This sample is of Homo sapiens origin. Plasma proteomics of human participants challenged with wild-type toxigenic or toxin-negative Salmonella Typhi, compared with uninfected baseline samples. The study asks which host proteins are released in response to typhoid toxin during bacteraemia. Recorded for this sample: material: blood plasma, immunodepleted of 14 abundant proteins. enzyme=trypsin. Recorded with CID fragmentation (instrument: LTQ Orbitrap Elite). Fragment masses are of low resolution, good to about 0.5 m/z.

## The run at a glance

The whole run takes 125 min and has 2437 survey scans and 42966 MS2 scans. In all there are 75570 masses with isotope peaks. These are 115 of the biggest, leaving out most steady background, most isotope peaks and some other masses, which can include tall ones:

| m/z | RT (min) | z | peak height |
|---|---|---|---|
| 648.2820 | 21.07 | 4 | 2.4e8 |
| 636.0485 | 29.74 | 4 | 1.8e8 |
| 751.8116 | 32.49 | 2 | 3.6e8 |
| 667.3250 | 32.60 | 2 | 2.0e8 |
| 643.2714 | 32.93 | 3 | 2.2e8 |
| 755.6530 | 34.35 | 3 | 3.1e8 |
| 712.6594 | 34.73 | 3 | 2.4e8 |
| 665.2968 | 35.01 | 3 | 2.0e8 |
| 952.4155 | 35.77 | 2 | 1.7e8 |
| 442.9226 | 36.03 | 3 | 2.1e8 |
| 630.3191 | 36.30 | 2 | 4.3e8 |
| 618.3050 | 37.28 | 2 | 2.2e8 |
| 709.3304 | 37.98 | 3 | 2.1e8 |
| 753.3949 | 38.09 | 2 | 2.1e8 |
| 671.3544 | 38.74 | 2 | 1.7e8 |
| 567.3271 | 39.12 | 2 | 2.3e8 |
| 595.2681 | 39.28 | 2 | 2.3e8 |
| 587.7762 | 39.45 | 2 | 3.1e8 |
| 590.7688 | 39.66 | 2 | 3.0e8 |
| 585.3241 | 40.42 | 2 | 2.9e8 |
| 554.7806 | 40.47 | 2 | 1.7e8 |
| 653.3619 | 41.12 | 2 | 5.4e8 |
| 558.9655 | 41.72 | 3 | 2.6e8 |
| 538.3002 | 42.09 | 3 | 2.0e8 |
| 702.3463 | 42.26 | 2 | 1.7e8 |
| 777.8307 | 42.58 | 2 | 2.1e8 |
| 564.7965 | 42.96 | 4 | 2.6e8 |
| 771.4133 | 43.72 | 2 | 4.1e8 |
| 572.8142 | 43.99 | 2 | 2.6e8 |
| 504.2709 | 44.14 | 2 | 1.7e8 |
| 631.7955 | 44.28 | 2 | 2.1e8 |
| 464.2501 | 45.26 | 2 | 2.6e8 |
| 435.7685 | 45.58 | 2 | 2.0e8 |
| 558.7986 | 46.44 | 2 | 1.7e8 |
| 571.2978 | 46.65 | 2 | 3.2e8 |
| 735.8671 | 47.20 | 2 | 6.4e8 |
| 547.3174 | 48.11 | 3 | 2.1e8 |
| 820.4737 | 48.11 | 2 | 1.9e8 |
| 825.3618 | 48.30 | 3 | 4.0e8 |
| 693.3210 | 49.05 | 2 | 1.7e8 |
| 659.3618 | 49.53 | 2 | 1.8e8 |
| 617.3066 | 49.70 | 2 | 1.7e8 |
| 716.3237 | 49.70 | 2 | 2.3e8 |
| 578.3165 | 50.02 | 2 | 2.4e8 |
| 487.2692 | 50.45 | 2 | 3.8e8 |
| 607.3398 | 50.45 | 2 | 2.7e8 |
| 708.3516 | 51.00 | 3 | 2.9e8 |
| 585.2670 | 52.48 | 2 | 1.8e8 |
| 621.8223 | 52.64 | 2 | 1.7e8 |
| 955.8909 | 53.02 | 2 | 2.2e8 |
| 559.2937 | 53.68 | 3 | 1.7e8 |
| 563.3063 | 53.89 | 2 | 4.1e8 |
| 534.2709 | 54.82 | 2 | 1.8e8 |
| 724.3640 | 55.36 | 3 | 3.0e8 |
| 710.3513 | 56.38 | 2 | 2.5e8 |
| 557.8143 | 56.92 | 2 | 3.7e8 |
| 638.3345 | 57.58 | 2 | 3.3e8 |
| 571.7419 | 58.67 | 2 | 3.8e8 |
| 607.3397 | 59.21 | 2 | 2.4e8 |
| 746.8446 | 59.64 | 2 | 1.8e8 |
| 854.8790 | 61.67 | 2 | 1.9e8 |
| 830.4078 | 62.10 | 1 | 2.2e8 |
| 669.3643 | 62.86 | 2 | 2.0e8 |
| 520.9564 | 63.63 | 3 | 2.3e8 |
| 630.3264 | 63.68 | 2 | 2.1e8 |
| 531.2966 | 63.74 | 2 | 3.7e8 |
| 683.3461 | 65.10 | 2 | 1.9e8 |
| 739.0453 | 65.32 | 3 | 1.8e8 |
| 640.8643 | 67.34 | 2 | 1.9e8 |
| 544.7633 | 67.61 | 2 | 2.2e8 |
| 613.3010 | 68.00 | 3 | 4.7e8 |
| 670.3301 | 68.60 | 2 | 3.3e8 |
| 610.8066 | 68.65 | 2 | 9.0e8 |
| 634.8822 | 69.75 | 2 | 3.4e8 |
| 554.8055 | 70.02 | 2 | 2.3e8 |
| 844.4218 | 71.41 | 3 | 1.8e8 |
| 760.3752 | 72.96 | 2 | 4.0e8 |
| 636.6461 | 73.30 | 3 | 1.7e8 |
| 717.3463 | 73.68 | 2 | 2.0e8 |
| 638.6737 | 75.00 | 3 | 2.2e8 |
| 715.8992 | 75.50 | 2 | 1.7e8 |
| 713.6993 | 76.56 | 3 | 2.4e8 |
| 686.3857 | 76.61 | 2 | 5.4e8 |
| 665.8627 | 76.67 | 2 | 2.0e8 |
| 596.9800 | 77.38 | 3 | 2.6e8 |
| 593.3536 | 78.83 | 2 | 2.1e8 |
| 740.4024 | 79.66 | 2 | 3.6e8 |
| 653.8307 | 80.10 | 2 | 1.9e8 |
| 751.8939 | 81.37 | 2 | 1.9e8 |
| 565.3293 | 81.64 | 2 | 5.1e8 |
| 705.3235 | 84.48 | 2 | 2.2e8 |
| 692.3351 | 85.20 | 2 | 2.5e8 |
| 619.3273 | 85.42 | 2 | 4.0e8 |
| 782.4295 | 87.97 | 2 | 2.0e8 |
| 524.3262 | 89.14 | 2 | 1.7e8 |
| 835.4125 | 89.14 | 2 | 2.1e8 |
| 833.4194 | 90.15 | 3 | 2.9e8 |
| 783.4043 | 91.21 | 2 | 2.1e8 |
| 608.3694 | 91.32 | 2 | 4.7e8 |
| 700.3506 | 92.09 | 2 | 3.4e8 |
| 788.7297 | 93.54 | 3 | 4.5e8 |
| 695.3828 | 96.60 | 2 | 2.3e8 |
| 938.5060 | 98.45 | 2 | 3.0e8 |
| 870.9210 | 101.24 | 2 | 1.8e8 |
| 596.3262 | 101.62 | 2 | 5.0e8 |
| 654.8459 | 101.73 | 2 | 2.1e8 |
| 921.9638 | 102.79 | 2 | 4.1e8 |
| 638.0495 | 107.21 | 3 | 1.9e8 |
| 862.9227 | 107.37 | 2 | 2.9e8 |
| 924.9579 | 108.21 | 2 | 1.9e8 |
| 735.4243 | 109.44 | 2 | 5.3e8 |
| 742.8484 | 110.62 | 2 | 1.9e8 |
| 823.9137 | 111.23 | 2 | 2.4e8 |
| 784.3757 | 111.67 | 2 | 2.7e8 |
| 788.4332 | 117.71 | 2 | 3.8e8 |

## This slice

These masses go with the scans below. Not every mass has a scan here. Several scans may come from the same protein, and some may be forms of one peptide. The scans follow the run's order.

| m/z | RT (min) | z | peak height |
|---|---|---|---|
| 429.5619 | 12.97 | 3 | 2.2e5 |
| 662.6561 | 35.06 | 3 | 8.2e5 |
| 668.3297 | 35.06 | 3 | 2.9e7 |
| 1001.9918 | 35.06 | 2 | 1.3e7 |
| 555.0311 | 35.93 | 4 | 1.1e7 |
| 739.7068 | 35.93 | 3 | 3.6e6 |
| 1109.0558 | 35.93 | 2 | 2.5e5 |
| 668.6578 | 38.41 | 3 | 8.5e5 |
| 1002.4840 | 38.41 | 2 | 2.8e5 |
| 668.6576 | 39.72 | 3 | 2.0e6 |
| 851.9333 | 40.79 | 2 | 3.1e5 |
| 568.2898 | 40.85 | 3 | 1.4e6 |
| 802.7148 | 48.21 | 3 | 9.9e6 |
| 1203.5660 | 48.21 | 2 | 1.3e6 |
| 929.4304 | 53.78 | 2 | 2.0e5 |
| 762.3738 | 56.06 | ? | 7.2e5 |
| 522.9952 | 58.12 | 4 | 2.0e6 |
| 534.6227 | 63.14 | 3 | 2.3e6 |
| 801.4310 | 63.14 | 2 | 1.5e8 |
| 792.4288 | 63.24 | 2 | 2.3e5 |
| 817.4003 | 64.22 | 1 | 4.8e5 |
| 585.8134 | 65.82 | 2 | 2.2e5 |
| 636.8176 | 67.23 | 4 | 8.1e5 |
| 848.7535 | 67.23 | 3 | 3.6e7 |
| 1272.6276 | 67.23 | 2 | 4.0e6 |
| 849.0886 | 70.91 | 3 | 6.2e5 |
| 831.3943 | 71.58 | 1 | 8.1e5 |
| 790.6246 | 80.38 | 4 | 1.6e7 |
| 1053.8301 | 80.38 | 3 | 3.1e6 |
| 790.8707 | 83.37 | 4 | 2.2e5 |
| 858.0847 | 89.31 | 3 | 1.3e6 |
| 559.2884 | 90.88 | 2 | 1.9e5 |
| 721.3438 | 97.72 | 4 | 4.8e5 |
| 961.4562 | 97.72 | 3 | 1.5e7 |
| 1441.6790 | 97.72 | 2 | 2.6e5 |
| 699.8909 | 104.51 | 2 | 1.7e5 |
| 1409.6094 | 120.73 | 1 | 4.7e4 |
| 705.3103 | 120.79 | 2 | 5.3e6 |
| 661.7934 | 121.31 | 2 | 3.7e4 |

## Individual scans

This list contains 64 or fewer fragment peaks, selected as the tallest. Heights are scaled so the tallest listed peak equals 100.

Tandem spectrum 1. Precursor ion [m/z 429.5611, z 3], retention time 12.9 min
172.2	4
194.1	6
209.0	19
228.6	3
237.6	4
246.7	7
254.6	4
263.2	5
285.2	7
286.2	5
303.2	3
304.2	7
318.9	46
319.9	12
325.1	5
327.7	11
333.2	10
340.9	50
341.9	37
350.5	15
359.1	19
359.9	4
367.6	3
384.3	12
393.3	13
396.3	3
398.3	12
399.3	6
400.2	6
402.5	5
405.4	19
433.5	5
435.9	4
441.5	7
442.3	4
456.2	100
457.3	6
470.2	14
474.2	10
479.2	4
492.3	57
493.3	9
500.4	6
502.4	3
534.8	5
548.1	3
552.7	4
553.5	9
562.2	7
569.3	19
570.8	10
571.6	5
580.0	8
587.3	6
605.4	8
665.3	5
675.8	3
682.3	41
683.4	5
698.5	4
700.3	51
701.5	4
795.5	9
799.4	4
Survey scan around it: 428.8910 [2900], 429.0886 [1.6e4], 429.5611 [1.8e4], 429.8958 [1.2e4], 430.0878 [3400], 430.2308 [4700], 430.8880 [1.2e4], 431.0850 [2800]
Top candidate: KGNVATE(-h2o)ISTER [50%]; else KGNVAT(-h2o)EISTER [40%]
Positional isomers that this scan does not fully resolve.
Peaks accounted for under the best match:
y(2)	304.2
y(6)^2	359.1
b(8)^2	398.3
y(3)	405.4
b(5)	470.2
y(4)-18	474.2
y(4)	492.3
y(4) iso1	493.3
y(11)-18^2	570.8
y(11)^2	580.0
y(5)-18	587.3
y(5)	605.4
b(7)	682.3
b(7) iso1	683.4
b(8)	795.5

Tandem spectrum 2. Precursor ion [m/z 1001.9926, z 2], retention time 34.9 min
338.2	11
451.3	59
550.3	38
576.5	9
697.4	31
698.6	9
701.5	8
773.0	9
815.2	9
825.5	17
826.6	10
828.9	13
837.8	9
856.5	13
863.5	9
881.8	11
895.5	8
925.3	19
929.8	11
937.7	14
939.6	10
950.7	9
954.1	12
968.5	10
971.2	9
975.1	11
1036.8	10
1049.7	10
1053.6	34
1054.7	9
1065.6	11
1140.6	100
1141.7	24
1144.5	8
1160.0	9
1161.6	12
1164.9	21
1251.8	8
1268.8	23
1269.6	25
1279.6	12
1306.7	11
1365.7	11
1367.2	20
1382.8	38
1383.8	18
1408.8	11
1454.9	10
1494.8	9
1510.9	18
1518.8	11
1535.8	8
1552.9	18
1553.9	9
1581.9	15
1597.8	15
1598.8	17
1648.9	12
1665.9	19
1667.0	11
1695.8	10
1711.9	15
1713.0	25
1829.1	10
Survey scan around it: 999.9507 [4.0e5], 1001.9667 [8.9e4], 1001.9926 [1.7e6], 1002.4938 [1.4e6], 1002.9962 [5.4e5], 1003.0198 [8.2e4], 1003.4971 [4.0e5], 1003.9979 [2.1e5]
Top candidate: KYNSQNQSNNQFVLYR [99%]
Peaks accounted for:
y(2)	338.2
y(3)	451.3
y(4)	550.3
y(5)	697.4
y(5) iso1	698.6
y(6)	825.5
y(6) iso1	826.6
y(14)^2	856.5
b(7)	863.5
y(7)	939.6
b(8)	950.7
y(8)	1053.6
y(8) iso1	1054.7
y(9)	1140.6
y(9) iso1	1141.7
b(10)-17	1161.6
y(10)	1268.8
b(11)	1306.7
y(11)-17	1365.7
y(11)	1382.8
y(11) iso1	1383.8
y(12)	1510.9
b(13)-17	1535.8
b(13)	1552.9
b(13) iso1	1553.9
y(13)	1597.8
y(13) iso1	1598.8
b(14)-17	1648.9
b(14)	1665.9
b(14) iso1	1667.0
y(14)	1711.9
b(15)	1829.1

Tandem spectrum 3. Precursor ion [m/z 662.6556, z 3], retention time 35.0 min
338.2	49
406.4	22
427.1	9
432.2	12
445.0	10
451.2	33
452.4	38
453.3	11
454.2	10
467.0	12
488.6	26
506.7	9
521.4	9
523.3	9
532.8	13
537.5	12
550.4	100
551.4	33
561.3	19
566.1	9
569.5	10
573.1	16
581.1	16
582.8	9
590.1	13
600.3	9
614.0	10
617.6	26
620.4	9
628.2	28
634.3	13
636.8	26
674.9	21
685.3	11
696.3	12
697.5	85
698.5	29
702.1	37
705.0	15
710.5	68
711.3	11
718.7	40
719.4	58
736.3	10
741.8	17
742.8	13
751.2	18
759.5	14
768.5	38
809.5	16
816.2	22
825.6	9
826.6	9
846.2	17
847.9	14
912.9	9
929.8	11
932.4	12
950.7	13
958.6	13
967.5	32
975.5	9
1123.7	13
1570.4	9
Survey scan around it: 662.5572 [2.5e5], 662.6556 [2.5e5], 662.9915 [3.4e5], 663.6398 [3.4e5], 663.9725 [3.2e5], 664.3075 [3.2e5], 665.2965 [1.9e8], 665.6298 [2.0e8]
Top candidate: no reliable match

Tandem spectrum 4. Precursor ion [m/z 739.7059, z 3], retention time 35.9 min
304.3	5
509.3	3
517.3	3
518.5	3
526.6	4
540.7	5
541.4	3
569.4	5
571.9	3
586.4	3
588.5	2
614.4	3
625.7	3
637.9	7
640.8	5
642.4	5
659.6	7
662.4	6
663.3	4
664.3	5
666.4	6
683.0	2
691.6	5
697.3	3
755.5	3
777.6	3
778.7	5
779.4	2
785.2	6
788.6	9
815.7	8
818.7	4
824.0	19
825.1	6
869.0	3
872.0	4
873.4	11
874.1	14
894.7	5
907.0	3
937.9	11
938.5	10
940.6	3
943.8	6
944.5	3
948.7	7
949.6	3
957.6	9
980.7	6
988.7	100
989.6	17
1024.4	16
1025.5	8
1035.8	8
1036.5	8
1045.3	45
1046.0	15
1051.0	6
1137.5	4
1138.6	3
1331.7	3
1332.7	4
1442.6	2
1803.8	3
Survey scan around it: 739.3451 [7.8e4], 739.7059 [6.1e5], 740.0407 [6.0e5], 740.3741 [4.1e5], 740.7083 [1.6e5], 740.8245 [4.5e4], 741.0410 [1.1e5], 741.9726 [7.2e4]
Top candidate: KITEVALMGHLSC(cam)DTKEER [99%]
Peaks accounted for:
y(2)	304.3
b(10)^2	540.7
y(9)^2	569.4
a(6)	614.4
y(10)^2	637.9
b(12)^2	640.8
b(6)	642.4
y(5)	662.4
y(11)^2	666.4
b(7)	755.5
b(14)^2	778.7
y(13)^2	788.6
y(14)^2	824.0
y(15)^2	873.4
y(16)^2	937.9
b(17)^2	957.6
y(17)^2	988.7
y(8)	1024.4
y(8) iso1	1025.5
y(18)^2	1045.3
y(9)	1137.5
y(9) iso1	1138.6
y(11)	1331.7

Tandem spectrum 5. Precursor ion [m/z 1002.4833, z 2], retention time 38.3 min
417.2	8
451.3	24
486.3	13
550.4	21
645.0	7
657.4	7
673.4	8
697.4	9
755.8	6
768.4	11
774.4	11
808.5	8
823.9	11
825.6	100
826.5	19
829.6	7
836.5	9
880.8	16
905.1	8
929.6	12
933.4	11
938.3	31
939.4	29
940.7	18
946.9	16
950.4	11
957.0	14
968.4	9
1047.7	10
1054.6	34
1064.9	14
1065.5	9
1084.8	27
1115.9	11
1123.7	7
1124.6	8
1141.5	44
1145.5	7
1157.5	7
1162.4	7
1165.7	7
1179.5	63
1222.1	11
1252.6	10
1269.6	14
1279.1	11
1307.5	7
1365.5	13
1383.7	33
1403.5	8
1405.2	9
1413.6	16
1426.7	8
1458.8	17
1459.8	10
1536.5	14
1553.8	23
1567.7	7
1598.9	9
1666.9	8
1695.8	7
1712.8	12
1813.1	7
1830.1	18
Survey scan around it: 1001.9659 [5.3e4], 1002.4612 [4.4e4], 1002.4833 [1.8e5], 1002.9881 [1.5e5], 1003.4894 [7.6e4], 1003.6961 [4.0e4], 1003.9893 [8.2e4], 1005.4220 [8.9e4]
Compared with scan 2, this peptide measures about 0.98 Da heavier. Recurring here: scan 2's b(8), y(3), y(4), y(5) and y(6).
Top candidate: KYNSQNQSNN(deam)QFVLYR [85%]; else KYNSQNQSN(deam)NQFVLYR [15%]
Positional isomers that this scan does not fully resolve.
Peaks accounted for under the best match:
y(3)	451.3
y(4)	550.4
y(5)	697.4
y(6)-17	808.5
y(6)	825.6
y(6) iso1	826.5
y(15)-18^2	929.6
b(8)-17	933.4
y(15)^2	938.3
b(8)	950.4
y(8)	1054.6
y(9)-18	1123.7
y(9)-17	1124.6
y(9)	1141.5
b(10)-17	1162.4
b(10)	1179.5
y(10)-17	1252.6
y(10)	1269.6
b(11)	1307.5
y(11)	1383.7
a(12)	1426.7
b(13)	1553.8
y(13)	1598.9
b(14)	1666.9
y(14)-17	1695.8
y(14)	1712.8

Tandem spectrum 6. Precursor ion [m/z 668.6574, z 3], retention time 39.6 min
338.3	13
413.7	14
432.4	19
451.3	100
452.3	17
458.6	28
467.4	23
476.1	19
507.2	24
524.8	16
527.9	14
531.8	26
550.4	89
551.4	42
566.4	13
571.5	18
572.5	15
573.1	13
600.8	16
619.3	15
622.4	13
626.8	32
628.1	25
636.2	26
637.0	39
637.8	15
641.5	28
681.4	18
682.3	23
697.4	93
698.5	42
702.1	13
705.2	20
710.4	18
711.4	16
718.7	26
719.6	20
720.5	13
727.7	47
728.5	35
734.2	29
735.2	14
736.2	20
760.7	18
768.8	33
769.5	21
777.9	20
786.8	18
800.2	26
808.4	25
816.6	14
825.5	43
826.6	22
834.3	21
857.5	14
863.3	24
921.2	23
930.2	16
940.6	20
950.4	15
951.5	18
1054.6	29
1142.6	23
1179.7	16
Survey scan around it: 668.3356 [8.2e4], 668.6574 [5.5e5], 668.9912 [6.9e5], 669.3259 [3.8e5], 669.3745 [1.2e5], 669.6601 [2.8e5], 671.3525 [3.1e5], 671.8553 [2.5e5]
Same neutral mass as scan 5, in a different charge state. The peaks in common include that scan's b(8), y(3), y(4), y(5), y(6) and y(8).
Top candidate: KYNSQNQSNN(deam)QFVLYR [80%]; else KYNSQNQSN(deam)NQFVLYR [10%]
Positional isomers that this scan does not fully resolve.
Peaks accounted for under the best match:
y(2)	338.3
b(7)^2	432.4
y(3)	451.3
y(3) iso1	452.3
y(8)^2	527.9
y(4)	550.4
y(4) iso1	551.4
y(9)^2	571.5
y(5)	697.4
y(5) iso1	698.5
b(12)^2	727.7
y(13)^2	800.2
y(6)	825.5
y(6) iso1	826.6
y(7)	940.6
b(8)	950.4
y(8)	1054.6

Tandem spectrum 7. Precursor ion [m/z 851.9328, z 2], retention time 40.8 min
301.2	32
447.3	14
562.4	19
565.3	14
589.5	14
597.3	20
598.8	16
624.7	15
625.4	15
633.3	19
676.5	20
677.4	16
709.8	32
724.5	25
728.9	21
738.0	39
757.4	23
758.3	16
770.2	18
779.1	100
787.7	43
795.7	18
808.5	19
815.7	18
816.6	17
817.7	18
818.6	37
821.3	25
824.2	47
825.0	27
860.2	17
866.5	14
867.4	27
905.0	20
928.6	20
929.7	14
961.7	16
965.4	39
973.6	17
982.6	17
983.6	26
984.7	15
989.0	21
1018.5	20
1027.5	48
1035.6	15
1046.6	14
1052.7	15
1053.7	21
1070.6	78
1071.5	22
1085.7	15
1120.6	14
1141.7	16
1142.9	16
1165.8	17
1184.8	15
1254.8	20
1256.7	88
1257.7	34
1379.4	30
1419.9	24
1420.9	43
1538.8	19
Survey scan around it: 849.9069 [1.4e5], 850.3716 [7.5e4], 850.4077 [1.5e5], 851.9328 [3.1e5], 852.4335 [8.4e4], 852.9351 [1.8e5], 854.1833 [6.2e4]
Top candidate: ATLYALSHAVNN(deam)YHK [95%]
Peaks accounted for:
y(3)	447.3
y(4)	562.4
b(6)	633.3
y(5)	676.5
y(12)^2	709.8
y(6)-18	757.4
b(14)^2	779.1
b(9)	928.6
b(9) iso1	929.7
y(8)	983.6
y(8) iso1	984.7
b(10)	1027.5
y(9)-18	1052.7
y(9)	1070.6
y(9) iso1	1071.5
b(11)	1141.7
y(11)	1254.8
b(12)	1256.7
b(12) iso1	1257.7
b(13)	1419.9
b(14)-18	1538.8

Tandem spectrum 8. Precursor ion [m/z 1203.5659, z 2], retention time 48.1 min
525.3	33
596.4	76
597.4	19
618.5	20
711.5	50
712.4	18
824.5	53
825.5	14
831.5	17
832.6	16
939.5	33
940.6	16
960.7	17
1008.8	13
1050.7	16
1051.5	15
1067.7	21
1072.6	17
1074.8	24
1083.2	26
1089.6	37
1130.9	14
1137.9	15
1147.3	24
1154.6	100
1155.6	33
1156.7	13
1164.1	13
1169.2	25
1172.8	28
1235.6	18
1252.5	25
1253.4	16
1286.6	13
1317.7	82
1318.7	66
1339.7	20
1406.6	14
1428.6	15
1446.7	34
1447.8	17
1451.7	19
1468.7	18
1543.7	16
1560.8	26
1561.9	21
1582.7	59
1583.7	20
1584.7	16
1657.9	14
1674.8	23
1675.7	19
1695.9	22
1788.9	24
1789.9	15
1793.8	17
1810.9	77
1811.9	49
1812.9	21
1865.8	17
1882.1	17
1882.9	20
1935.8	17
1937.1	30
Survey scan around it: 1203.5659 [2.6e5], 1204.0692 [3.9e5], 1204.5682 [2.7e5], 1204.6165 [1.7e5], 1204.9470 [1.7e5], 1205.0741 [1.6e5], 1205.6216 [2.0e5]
Top candidate: LKTQFNNNEYSQDLDAYNTK [99%]
Peaks accounted for:
y(4)	525.3
y(5)	596.4
y(5) iso1	597.4
b(5)	618.5
y(6)	711.5
y(6) iso1	712.4
y(7)	824.5
y(7) iso1	825.5
y(8)	939.5
y(8) iso1	940.6
b(8)	960.7
y(9)	1067.7
b(9)-17	1072.6
y(18)^2	1083.2
b(9)	1089.6
y(19)^2	1147.3
y(10)	1154.6
y(10) iso1	1155.6
b(10)-17	1235.6
b(10)	1252.5
b(10) iso1	1253.4
y(11)	1317.7
y(11) iso1	1318.7
b(11)	1339.7
y(12)	1446.7
y(12) iso1	1447.8
y(13)-17	1543.7
y(13)	1560.8
y(13) iso1	1561.9
b(13)	1582.7
b(13) iso1	1583.7
y(14)	1674.8
y(14) iso1	1675.7
b(14)	1695.9
y(15)	1788.9
y(15) iso1	1789.9
b(15)-17	1793.8
b(15)	1810.9
b(15) iso1	1811.9
y(16)	1935.8

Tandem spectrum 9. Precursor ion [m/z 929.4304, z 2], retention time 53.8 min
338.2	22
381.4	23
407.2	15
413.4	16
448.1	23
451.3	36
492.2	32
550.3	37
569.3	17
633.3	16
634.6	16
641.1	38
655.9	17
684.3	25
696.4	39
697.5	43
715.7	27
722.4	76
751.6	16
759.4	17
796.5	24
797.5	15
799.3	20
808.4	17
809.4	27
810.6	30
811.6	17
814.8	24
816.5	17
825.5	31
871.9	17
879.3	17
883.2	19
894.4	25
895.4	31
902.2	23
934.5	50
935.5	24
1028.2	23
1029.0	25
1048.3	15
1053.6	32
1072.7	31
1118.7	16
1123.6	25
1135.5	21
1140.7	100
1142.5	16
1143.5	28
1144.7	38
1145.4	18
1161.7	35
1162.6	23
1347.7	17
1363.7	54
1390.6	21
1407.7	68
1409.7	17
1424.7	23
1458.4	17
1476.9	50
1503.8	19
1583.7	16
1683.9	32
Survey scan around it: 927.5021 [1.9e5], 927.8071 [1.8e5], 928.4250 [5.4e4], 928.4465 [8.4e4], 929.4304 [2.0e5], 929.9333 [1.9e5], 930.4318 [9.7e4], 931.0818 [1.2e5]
Top candidate: not identified

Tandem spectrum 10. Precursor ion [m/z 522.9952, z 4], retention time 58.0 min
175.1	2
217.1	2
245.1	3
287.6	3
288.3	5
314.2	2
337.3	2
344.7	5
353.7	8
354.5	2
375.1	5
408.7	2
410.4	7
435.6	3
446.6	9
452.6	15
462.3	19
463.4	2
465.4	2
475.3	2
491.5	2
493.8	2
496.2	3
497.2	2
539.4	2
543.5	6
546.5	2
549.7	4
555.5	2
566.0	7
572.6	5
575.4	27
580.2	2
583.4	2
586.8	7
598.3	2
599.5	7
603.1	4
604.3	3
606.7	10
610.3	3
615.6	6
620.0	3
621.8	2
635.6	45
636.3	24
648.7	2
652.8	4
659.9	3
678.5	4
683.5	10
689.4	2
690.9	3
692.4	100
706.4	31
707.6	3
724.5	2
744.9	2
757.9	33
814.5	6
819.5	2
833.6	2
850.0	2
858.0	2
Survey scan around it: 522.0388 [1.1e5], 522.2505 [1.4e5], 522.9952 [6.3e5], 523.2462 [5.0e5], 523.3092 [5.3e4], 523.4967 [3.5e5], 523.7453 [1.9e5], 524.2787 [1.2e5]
Top candidate: DDKHEQDMVN(deam)GIMLSVEK [75%]
Peaks accounted for:
y(3)	375.1
y(4)	462.3
y(4) iso1	463.4
b(9)^2	549.7
y(5)	575.4
b(11)^2	635.6
b(12)-18^2	683.5
b(12)^2	692.4
y(6)	706.4
b(13)^2	757.9
b(14)^2	814.5
y(7)	819.5

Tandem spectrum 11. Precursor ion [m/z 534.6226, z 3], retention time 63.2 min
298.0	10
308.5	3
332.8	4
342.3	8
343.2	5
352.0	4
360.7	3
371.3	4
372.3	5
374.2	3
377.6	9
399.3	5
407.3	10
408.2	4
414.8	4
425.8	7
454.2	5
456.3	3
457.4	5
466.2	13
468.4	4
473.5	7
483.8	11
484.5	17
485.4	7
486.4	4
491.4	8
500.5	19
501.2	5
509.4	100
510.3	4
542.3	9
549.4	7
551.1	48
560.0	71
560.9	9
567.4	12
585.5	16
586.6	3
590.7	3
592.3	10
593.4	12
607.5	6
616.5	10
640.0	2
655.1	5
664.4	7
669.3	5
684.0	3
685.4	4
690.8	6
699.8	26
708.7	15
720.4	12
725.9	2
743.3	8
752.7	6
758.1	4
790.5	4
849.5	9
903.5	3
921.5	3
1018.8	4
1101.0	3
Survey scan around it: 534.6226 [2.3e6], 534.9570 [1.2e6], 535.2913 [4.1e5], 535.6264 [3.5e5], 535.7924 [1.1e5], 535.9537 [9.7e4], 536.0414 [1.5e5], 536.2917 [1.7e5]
Top candidate: VSALLTPAEQTGTWK [99%]
Peaks accounted for:
y(6)^2	360.7
b(4)	371.3
b(8)^2	377.6
b(5)	484.5
b(5) iso1	485.4
y(4)	491.4
y(9)-18^2	500.5
y(9)^2	509.4
y(10)-18^2	551.1
y(10)^2	560.0
b(6)-18	567.4
b(6)	585.5
b(6) iso1	586.6
y(5)	592.3
y(11)^2	616.5
y(13)^2	708.7
y(6)	720.4
y(7)	849.5
y(8)-17	903.5

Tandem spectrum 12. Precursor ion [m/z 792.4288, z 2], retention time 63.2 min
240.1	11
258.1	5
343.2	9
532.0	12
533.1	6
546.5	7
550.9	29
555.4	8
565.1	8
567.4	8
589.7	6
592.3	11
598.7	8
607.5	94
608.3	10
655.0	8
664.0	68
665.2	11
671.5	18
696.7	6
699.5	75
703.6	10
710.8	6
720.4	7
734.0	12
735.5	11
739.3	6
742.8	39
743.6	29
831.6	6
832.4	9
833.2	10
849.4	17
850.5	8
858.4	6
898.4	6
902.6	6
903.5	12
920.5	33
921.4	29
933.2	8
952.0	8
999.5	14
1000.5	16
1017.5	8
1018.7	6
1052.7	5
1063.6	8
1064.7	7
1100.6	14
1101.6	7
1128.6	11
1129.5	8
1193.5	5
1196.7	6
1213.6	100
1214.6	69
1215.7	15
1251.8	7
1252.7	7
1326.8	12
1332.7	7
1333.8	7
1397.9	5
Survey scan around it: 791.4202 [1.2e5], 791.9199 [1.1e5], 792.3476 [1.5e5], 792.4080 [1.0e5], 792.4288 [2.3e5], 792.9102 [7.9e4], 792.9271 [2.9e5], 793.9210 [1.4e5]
Relative to scan 11, the neutral mass is about 18.00 Da lighter. Recurring here: scan 11's y(5), y(6) and y(7). Moved by the same mass, divided by the ion's charge: that scan's b(6) to 567.4, y(10)^2 to 550.9, y(11)^2 to 607.5, y(13)^2 to 699.5.
Top candidate: VSALLT(-h2o)PAEQTGTWK [90%]
Peaks accounted for:
b(3)-18	240.1
b(3)	258.1
a(4)	343.2
y(10)^2	550.9
b(6)	567.4
y(5)	592.3
y(11)^2	607.5
y(12)^2	664.0
y(13)^2	699.5
y(6)	720.4
y(14)-18^2	734.0
b(8)	735.5
y(14)^2	742.8
y(7)-18	831.6
y(7)-17	832.4
y(7)	849.4
y(7) iso1	850.5
y(8)-18	902.6
y(8)-17	903.5
y(8)	920.5
y(9)-18	999.5
y(9)-17	1000.5
y(9)	1017.5
y(9) iso1	1018.7
y(10)	1100.6
y(10) iso1	1101.6
y(11)-17	1196.7
y(11)	1213.6
y(11) iso1	1214.6
b(13)	1251.8
y(12)	1326.8
y(13)	1397.9

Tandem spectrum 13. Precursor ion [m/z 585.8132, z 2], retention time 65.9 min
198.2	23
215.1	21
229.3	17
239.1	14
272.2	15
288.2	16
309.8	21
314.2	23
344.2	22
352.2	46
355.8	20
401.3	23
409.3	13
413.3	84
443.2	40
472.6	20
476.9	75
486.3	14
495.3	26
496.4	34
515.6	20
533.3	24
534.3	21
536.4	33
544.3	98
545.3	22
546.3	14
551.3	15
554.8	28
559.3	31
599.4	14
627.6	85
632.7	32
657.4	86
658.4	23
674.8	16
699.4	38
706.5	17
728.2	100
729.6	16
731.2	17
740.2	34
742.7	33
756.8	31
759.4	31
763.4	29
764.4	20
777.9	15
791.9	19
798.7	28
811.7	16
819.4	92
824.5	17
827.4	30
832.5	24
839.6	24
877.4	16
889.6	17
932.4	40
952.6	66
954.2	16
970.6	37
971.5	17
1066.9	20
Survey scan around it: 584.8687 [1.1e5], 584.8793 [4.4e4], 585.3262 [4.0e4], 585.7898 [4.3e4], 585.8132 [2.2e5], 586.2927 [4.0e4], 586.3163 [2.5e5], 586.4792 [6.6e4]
Top candidate: ITEVALMGHLS [99%]
Peaks accounted for:
b(2)	215.1
b(3)	344.2
y(4)	413.3
b(4)	443.2
b(9)^2	476.9
b(5)-18	496.4
y(5)	544.3
y(5) iso1	545.3
b(6)	627.6
y(6)	657.4
y(6) iso1	658.4
y(7)	728.2
y(8)	827.4
b(9)	952.6

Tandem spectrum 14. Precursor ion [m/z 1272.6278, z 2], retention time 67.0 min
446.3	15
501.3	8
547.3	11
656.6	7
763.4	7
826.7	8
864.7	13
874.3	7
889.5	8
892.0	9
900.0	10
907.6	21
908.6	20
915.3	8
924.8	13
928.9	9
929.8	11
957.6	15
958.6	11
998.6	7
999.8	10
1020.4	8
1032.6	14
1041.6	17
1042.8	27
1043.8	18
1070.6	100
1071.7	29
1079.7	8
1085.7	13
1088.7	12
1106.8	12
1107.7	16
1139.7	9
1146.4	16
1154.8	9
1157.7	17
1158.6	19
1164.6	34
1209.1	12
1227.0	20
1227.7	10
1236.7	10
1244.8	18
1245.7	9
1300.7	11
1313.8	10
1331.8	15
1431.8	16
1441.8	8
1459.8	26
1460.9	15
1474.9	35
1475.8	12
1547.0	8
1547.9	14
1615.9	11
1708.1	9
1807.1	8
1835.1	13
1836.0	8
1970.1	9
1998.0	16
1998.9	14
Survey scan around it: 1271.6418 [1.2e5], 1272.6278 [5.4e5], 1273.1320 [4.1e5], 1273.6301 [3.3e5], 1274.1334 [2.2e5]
Top candidate: GMTRPLSTLISSSQSC(cam)QYTLDAK [99%]
Peaks accounted for:
b(4) or y(4)	446.3
y(5)	547.3
b(6)	656.6
b(9)	957.6
b(9) iso1	958.6
y(8)	998.6
b(18)^2	999.8
a(10)	1042.8
b(10)	1070.6
b(10) iso1	1071.7
y(9)	1085.7
b(20)^2	1106.8
b(11)-18	1139.7
b(11)	1157.7
b(12)-17	1227.7
b(12)	1244.8
b(12) iso1	1245.7
y(11)	1300.7
b(13)-18	1313.8
b(13)	1331.8
b(14)-18	1441.8
b(14)	1459.8
b(14) iso1	1460.9
y(13)	1474.9
y(13) iso1	1475.8
b(15)	1547.0
a(18)	1970.1
b(18)	1998.0
b(18) iso1	1998.9

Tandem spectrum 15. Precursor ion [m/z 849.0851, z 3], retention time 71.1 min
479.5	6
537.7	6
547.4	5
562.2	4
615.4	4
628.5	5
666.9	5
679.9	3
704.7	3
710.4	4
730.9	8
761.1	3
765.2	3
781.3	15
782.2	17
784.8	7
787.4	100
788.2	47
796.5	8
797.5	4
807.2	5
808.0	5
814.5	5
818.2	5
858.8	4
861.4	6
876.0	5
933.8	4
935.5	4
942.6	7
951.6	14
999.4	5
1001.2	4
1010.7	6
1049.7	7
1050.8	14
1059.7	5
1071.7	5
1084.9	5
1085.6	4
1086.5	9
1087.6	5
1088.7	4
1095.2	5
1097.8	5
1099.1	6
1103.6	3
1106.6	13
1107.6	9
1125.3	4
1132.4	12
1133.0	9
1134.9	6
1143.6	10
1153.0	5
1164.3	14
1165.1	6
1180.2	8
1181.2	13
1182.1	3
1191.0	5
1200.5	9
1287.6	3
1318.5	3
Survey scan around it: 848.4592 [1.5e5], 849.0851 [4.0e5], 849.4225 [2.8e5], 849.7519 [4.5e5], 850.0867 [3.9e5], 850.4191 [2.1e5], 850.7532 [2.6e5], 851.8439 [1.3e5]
Top candidate: GMTRPLSTLISSSQSC(cam)QYTLDAK as its M+1 isotope [40%]; else GMTRPLSTLISSSQSC(cam)Q(deam)YTLDAK [5%]
The 1 Da shift has two readings: isotope or deamidation.
Peaks accounted for under the best match:
y(5)	547.4
y(6)	710.4
y(9)	1085.6
b(20)^2	1106.6
b(21)^2	1164.3

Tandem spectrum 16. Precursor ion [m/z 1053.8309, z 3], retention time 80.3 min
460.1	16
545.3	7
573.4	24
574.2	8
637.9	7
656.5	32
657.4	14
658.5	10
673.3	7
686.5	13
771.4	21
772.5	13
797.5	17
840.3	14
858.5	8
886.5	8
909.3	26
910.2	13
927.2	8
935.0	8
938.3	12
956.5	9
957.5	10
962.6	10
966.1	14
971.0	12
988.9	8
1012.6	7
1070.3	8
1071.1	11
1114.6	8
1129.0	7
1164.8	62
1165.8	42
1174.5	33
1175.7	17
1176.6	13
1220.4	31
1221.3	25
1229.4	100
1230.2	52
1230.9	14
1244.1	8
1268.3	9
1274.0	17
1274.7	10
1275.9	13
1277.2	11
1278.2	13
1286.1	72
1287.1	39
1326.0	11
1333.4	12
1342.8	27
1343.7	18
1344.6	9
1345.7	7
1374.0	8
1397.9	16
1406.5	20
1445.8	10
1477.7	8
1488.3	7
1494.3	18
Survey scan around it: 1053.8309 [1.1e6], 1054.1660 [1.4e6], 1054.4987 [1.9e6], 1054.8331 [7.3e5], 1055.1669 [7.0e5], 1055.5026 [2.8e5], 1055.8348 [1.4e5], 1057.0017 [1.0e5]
Top candidate: QGYQLIEGNQVLHSFTAVC(cam)QDDGTWHR [99%]
Peaks accounted for:
b(5)-17	573.4
b(5)-17 iso1	574.2
y(5)	656.5
y(5) iso1	657.4
y(11)^2	673.3
b(6)-17	686.5
y(6)	771.4
y(6) iso1	772.5
y(7)	886.5
y(15)^2	909.3
b(17)-18^2	935.0
b(10)-17	1114.6
y(20)^2	1164.8
y(9)	1174.5
y(9) iso1	1175.7
y(21)^2	1229.4
y(24)^2	1406.5
y(12)	1445.8

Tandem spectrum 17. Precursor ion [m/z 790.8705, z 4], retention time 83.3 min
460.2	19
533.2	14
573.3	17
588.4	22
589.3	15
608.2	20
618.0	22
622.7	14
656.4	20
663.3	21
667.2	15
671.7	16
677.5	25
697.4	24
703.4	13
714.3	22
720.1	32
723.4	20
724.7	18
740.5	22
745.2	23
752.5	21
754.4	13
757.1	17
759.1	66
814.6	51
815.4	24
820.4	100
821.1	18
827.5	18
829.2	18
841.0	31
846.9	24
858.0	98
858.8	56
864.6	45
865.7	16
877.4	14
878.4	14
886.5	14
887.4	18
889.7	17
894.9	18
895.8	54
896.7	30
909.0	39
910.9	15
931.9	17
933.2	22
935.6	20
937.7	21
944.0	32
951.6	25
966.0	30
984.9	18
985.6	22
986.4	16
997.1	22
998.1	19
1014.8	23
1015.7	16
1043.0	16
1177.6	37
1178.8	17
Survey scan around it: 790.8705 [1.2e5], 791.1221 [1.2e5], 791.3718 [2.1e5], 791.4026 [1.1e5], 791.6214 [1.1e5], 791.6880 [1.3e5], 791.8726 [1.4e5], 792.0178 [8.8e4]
Top candidate: QGYQLIEGNQVLHSFTAVC(cam)Q(deam)DDGTWHR [85%]
Peaks accounted for:
b(4)-17	460.2
y(9)^2	588.4
y(5)	656.4
b(6)	703.4
y(18)^3	720.1
y(21)^3	820.4
y(14)^2	841.0
b(15)^2 or y(22)^3	858.0
y(7)	886.5
y(23)^3	895.8
b(17)^2	944.0
y(16)^2	966.0

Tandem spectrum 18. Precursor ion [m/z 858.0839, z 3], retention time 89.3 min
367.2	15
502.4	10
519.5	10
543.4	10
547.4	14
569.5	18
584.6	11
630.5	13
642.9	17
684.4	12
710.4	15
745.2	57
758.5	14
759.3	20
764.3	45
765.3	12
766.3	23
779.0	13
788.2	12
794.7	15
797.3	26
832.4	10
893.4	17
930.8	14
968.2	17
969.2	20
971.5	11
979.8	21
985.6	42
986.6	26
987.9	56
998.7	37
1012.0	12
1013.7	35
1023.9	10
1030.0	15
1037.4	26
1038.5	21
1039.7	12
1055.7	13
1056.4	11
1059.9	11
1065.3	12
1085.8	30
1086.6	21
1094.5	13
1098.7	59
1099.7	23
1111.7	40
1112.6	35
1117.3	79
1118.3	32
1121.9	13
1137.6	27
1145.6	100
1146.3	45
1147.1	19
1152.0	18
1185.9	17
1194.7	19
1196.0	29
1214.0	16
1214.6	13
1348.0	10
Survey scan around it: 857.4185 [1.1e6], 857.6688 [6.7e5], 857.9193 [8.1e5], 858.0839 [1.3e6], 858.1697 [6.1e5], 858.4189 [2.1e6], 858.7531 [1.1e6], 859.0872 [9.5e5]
Top candidate: (fo)-GMTRPLSTLISSSQSC(cam)QYTLDAK [35%]
Peaks accounted for:
y(9)^2 or a(5)	543.4
y(5)	547.4
b(11)-18^2	584.6
b(6)	684.4
y(6)	710.4
b(15)^2	788.2
y(14)^2	794.7
b(9)	985.6
b(9) iso1	986.6
y(8)	998.7
b(18)^2	1013.7
y(9)	1085.8
y(9) iso1	1086.6
b(10)	1098.7
b(10) iso1	1099.7
b(20)-18^2	1111.7
b(11)	1185.9
b(22)^2	1214.0

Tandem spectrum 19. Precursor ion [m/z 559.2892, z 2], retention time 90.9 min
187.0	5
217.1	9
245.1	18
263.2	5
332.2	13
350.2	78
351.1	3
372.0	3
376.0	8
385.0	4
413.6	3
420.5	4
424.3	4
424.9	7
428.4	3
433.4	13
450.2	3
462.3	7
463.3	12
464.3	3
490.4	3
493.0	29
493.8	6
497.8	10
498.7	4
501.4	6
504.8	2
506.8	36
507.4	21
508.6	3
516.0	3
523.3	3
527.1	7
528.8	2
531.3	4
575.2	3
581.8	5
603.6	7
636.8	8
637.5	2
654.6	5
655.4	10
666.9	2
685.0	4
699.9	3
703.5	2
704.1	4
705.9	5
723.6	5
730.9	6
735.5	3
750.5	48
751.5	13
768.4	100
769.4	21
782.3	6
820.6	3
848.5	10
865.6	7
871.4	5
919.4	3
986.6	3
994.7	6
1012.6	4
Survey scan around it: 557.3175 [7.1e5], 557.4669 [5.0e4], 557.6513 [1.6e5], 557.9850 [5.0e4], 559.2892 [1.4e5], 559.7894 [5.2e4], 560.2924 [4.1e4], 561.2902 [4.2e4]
Top candidate: EQHLFLPFS [99%]
Peaks accounted for:
y(3)-18	332.2
y(3)	350.2
y(3) iso1	351.1
b(7)^2	433.4
y(4)	463.3
y(4) iso1	464.3
b(8)-18^2	497.8
b(8)^2	506.8
b(5)	655.4
b(6)-18	750.5
b(6)-18 iso1	751.5
b(6)	768.4
b(6) iso1	769.4
b(7)-17	848.5
b(7)	865.6
b(8)	1012.6

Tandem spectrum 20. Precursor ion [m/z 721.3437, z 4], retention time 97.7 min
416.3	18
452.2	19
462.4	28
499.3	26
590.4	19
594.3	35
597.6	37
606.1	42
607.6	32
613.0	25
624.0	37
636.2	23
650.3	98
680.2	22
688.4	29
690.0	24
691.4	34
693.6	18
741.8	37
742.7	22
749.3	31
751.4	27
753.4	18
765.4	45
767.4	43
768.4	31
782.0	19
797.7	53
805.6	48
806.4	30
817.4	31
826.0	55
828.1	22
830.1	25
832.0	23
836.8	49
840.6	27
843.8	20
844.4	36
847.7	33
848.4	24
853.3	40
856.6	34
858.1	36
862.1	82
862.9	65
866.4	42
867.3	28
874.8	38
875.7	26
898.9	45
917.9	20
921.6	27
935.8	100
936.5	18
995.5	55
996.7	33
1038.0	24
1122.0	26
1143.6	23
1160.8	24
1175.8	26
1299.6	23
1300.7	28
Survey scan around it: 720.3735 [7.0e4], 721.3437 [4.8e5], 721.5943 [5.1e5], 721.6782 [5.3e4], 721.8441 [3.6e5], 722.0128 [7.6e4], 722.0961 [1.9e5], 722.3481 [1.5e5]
Top candidate: QRPPDLDTSSNAVDLLFFTDESGDSR [99%]
Peaks accounted for:
y(4)-18	416.3
b(8)^2 or b(4)-17	462.4
b(5)	594.3
y(6)	650.3
b(13)^2	691.4
b(14)^2	749.3
y(13)^2	751.4
y(7)	765.4
b(15)^2	805.6
y(15)^2	836.8
b(16)^2	862.1
y(8)	866.4
y(8) iso1	867.3
b(17)^2	935.8
y(10)-17	1143.6
y(24)^2	1299.6

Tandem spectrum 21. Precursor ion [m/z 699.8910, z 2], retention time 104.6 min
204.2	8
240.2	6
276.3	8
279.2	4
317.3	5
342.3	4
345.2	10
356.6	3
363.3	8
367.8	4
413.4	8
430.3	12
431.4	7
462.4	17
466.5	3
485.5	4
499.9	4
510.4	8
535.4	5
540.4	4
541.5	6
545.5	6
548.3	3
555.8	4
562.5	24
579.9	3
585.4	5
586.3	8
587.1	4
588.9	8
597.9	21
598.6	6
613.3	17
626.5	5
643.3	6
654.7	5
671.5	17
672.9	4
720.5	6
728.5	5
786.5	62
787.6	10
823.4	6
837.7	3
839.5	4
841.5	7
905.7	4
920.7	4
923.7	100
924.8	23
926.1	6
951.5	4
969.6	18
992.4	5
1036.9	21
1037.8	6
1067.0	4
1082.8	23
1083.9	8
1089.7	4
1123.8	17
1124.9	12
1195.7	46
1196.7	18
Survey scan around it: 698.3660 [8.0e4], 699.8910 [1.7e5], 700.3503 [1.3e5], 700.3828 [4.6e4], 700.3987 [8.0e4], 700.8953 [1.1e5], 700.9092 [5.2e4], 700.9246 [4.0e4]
Top candidate: GFASLHDLQLLGK [99%]
Peaks accounted for:
y(2)	204.2
b(3)	276.3
y(3)	317.3
b(4)-18	345.2
b(4)	363.3
y(4)-17	413.4
y(4)	430.3
y(8)^2	462.4
y(5)-18	540.4
y(5)-17	541.5
y(10)^2	562.5
a(6)	585.4
y(11)-18^2	588.9
y(11)^2	597.9
b(6)	613.3
y(6)	671.5
b(7)	728.5
y(7)	786.5
y(7) iso1	787.6
b(8)-18	823.4
b(8)	841.5
y(8)-18	905.7
y(8)	923.7
y(8) iso1	924.8
b(9)-18	951.5
b(9)	969.6
y(9)	1036.9
y(9) iso1	1037.8
b(10)	1082.8
b(10) iso1	1083.9
y(10)	1123.8
y(10) iso1	1124.9
b(11)	1195.7
b(11) iso1	1196.7

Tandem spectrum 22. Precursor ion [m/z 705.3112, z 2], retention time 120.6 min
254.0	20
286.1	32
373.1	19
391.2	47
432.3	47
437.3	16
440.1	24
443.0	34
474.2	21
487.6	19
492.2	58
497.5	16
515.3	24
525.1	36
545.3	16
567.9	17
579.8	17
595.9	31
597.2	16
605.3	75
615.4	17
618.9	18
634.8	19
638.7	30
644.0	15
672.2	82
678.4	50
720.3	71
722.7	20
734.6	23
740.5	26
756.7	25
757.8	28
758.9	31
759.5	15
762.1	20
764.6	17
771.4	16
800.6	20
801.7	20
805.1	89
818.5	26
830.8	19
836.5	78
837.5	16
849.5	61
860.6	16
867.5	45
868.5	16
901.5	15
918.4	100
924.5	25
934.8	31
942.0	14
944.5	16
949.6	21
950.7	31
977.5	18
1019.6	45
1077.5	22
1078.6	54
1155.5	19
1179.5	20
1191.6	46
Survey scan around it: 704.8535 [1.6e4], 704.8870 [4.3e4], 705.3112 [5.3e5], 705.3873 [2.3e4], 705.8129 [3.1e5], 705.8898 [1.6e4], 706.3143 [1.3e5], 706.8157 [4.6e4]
Top candidate: ESYYFDLTDGLS [99%]
Peaks accounted for:
y(4)	391.2
y(5)-18	474.2
y(5)	492.2
a(4)	515.3
b(4)-18	525.1
y(6)	605.3
b(5)-18	672.2
y(7)	720.3
y(8)	867.5
y(8) iso1	868.5
b(7)	918.4

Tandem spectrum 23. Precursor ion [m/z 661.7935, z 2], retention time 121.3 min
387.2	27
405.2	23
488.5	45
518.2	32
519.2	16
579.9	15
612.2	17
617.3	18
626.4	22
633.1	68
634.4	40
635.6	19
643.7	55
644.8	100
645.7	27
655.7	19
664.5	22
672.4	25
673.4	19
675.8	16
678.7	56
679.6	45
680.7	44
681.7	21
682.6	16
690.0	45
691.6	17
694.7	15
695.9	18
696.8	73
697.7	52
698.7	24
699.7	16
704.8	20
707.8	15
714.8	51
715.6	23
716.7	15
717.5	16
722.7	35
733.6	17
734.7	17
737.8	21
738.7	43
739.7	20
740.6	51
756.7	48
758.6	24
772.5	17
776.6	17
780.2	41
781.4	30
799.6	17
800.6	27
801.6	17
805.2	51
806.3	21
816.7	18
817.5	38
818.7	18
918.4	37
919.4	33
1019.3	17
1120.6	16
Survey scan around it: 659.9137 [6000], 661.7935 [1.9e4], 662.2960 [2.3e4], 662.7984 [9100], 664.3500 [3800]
Against scan 22, the neutral mass is about 87.04 Da lighter. The peaks in common include that scan's b(7). Moved by the same mass: that scan's y(5) to 405.2 (y(4) here), y(6) to 518.2 (y(5) here), y(7) to 633.1 (y(6) here), y(8) to 780.2 (y(7) here).
Top candidate: ESYYFDLTDGL [70%]
Peaks accounted for:
y(4)-18	387.2
y(4)	405.2
y(5)	518.2
y(6)	633.1
y(7)	780.2
b(6)	805.2
b(6) iso1	806.3
b(7)	918.4
b(8)	1019.3

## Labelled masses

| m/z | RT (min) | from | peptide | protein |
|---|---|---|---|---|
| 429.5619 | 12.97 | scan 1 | KGNVATE(-h2o)ISTER (site uncertain) | APOB |
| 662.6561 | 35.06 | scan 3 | no label | - |
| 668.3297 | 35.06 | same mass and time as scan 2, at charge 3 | KYNSQNQSNNQFVLYR | KNG1 |
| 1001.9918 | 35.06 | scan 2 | KYNSQNQSNNQFVLYR | KNG1 |
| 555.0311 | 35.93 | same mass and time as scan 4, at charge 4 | KITEVALMGHLSC(cam)DTKEER | APOB |
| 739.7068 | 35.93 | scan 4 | KITEVALMGHLSC(cam)DTKEER | APOB |
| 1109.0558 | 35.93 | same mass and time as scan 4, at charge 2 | KITEVALMGHLSC(cam)DTKEER | APOB |
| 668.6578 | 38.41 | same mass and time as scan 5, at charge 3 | KYNSQNQSNN(deam)QFVLYR (site uncertain) | KNG1 |
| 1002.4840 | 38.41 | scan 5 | KYNSQNQSNN(deam)QFVLYR (site uncertain) | KNG1 |
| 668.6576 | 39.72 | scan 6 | KYNSQNQSNN(deam)QFVLYR (site uncertain) | KNG1 |
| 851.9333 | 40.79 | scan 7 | ATLYALSHAVNN(deam)YHK | APOB |
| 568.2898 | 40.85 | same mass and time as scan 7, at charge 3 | ATLYALSHAVNN(deam)YHK | APOB |
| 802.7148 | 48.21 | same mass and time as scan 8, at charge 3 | LKTQFNNNEYSQDLDAYNTK | APOB |
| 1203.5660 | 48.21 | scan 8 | LKTQFNNNEYSQDLDAYNTK | APOB |
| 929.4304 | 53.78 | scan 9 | no label | - |
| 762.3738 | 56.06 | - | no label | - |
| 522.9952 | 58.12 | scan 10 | DDKHEQDMVN(deam)GIMLSVEK (uncertain) | APOB, if the peptide is right |
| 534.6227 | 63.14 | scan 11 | VSALLTPAEQTGTWK | APOB |
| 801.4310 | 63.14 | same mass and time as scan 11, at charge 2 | VSALLTPAEQTGTWK | APOB |
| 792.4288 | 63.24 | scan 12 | VSALLT(-h2o)PAEQTGTWK | APOB |
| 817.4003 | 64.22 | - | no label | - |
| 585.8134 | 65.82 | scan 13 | ITEVALMGHLS | APOB |
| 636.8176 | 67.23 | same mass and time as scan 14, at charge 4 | GMTRPLSTLISSSQSC(cam)QYTLDAK | APOB |
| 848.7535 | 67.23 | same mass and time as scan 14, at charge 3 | GMTRPLSTLISSSQSC(cam)QYTLDAK | APOB |
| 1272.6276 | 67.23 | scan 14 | GMTRPLSTLISSSQSC(cam)QYTLDAK | APOB |
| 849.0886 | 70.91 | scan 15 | GMTRPLSTLISSSQSC(cam)QYTLDAK as its M+1 isotope (only a guess) | APOB, if the peptide is right |
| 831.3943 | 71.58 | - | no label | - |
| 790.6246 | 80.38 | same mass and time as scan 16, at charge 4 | QGYQLIEGNQVLHSFTAVC(cam)QDDGTWHR | C1R |
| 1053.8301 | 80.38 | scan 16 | QGYQLIEGNQVLHSFTAVC(cam)QDDGTWHR | C1R |
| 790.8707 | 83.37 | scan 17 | QGYQLIEGNQVLHSFTAVC(cam)Q(deam)DDGTWHR | C1R |
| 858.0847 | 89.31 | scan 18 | (fo)-GMTRPLSTLISSSQSC(cam)QYTLDAK (only a guess) | APOB, if the peptide is right |
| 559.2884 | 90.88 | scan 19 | EQHLFLPFS | APOB |
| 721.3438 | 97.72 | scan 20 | QRPPDLDTSSNAVDLLFFTDESGDSR | C1R |
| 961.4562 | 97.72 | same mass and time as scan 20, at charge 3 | QRPPDLDTSSNAVDLLFFTDESGDSR | C1R |
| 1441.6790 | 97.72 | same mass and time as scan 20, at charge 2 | QRPPDLDTSSNAVDLLFFTDESGDSR | C1R |
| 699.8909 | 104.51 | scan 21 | GFASLHDLQLLGK | APOB |
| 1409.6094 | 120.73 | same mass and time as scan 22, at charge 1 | ESYYFDLTDGLS | KNG1 |
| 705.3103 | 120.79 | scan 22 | ESYYFDLTDGLS | KNG1 |
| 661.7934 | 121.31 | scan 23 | ESYYFDLTDGL (uncertain) | KNG1, if the peptide is right |

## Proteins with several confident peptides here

- Scans 1, 4, 7, 8, 11, 12, 13, 14, 19 and 21: 9 peptides of Apolipoprotein B-100 (APOB, P04114). These scans cover residues 196-207, 230-252, 263-271, 440-454, 785-797, 1100-1118 and 1968-2002 of its 4563 residues. Scans 10, 15 and 18 may belong here too.
- Scans 2, 5, 6 and 22: 2 peptides of Kininogen-1 (KNG1, P01042). These scans cover residues 43-58 and 633-644 of its 644 residues. Scan 23 may belong here too.
- Scans 16, 17 and 20: 2 peptides of Complement C1r subcomponent (C1R, P00736). These scans cover residues 271-296 and 340-366 of its 705 residues.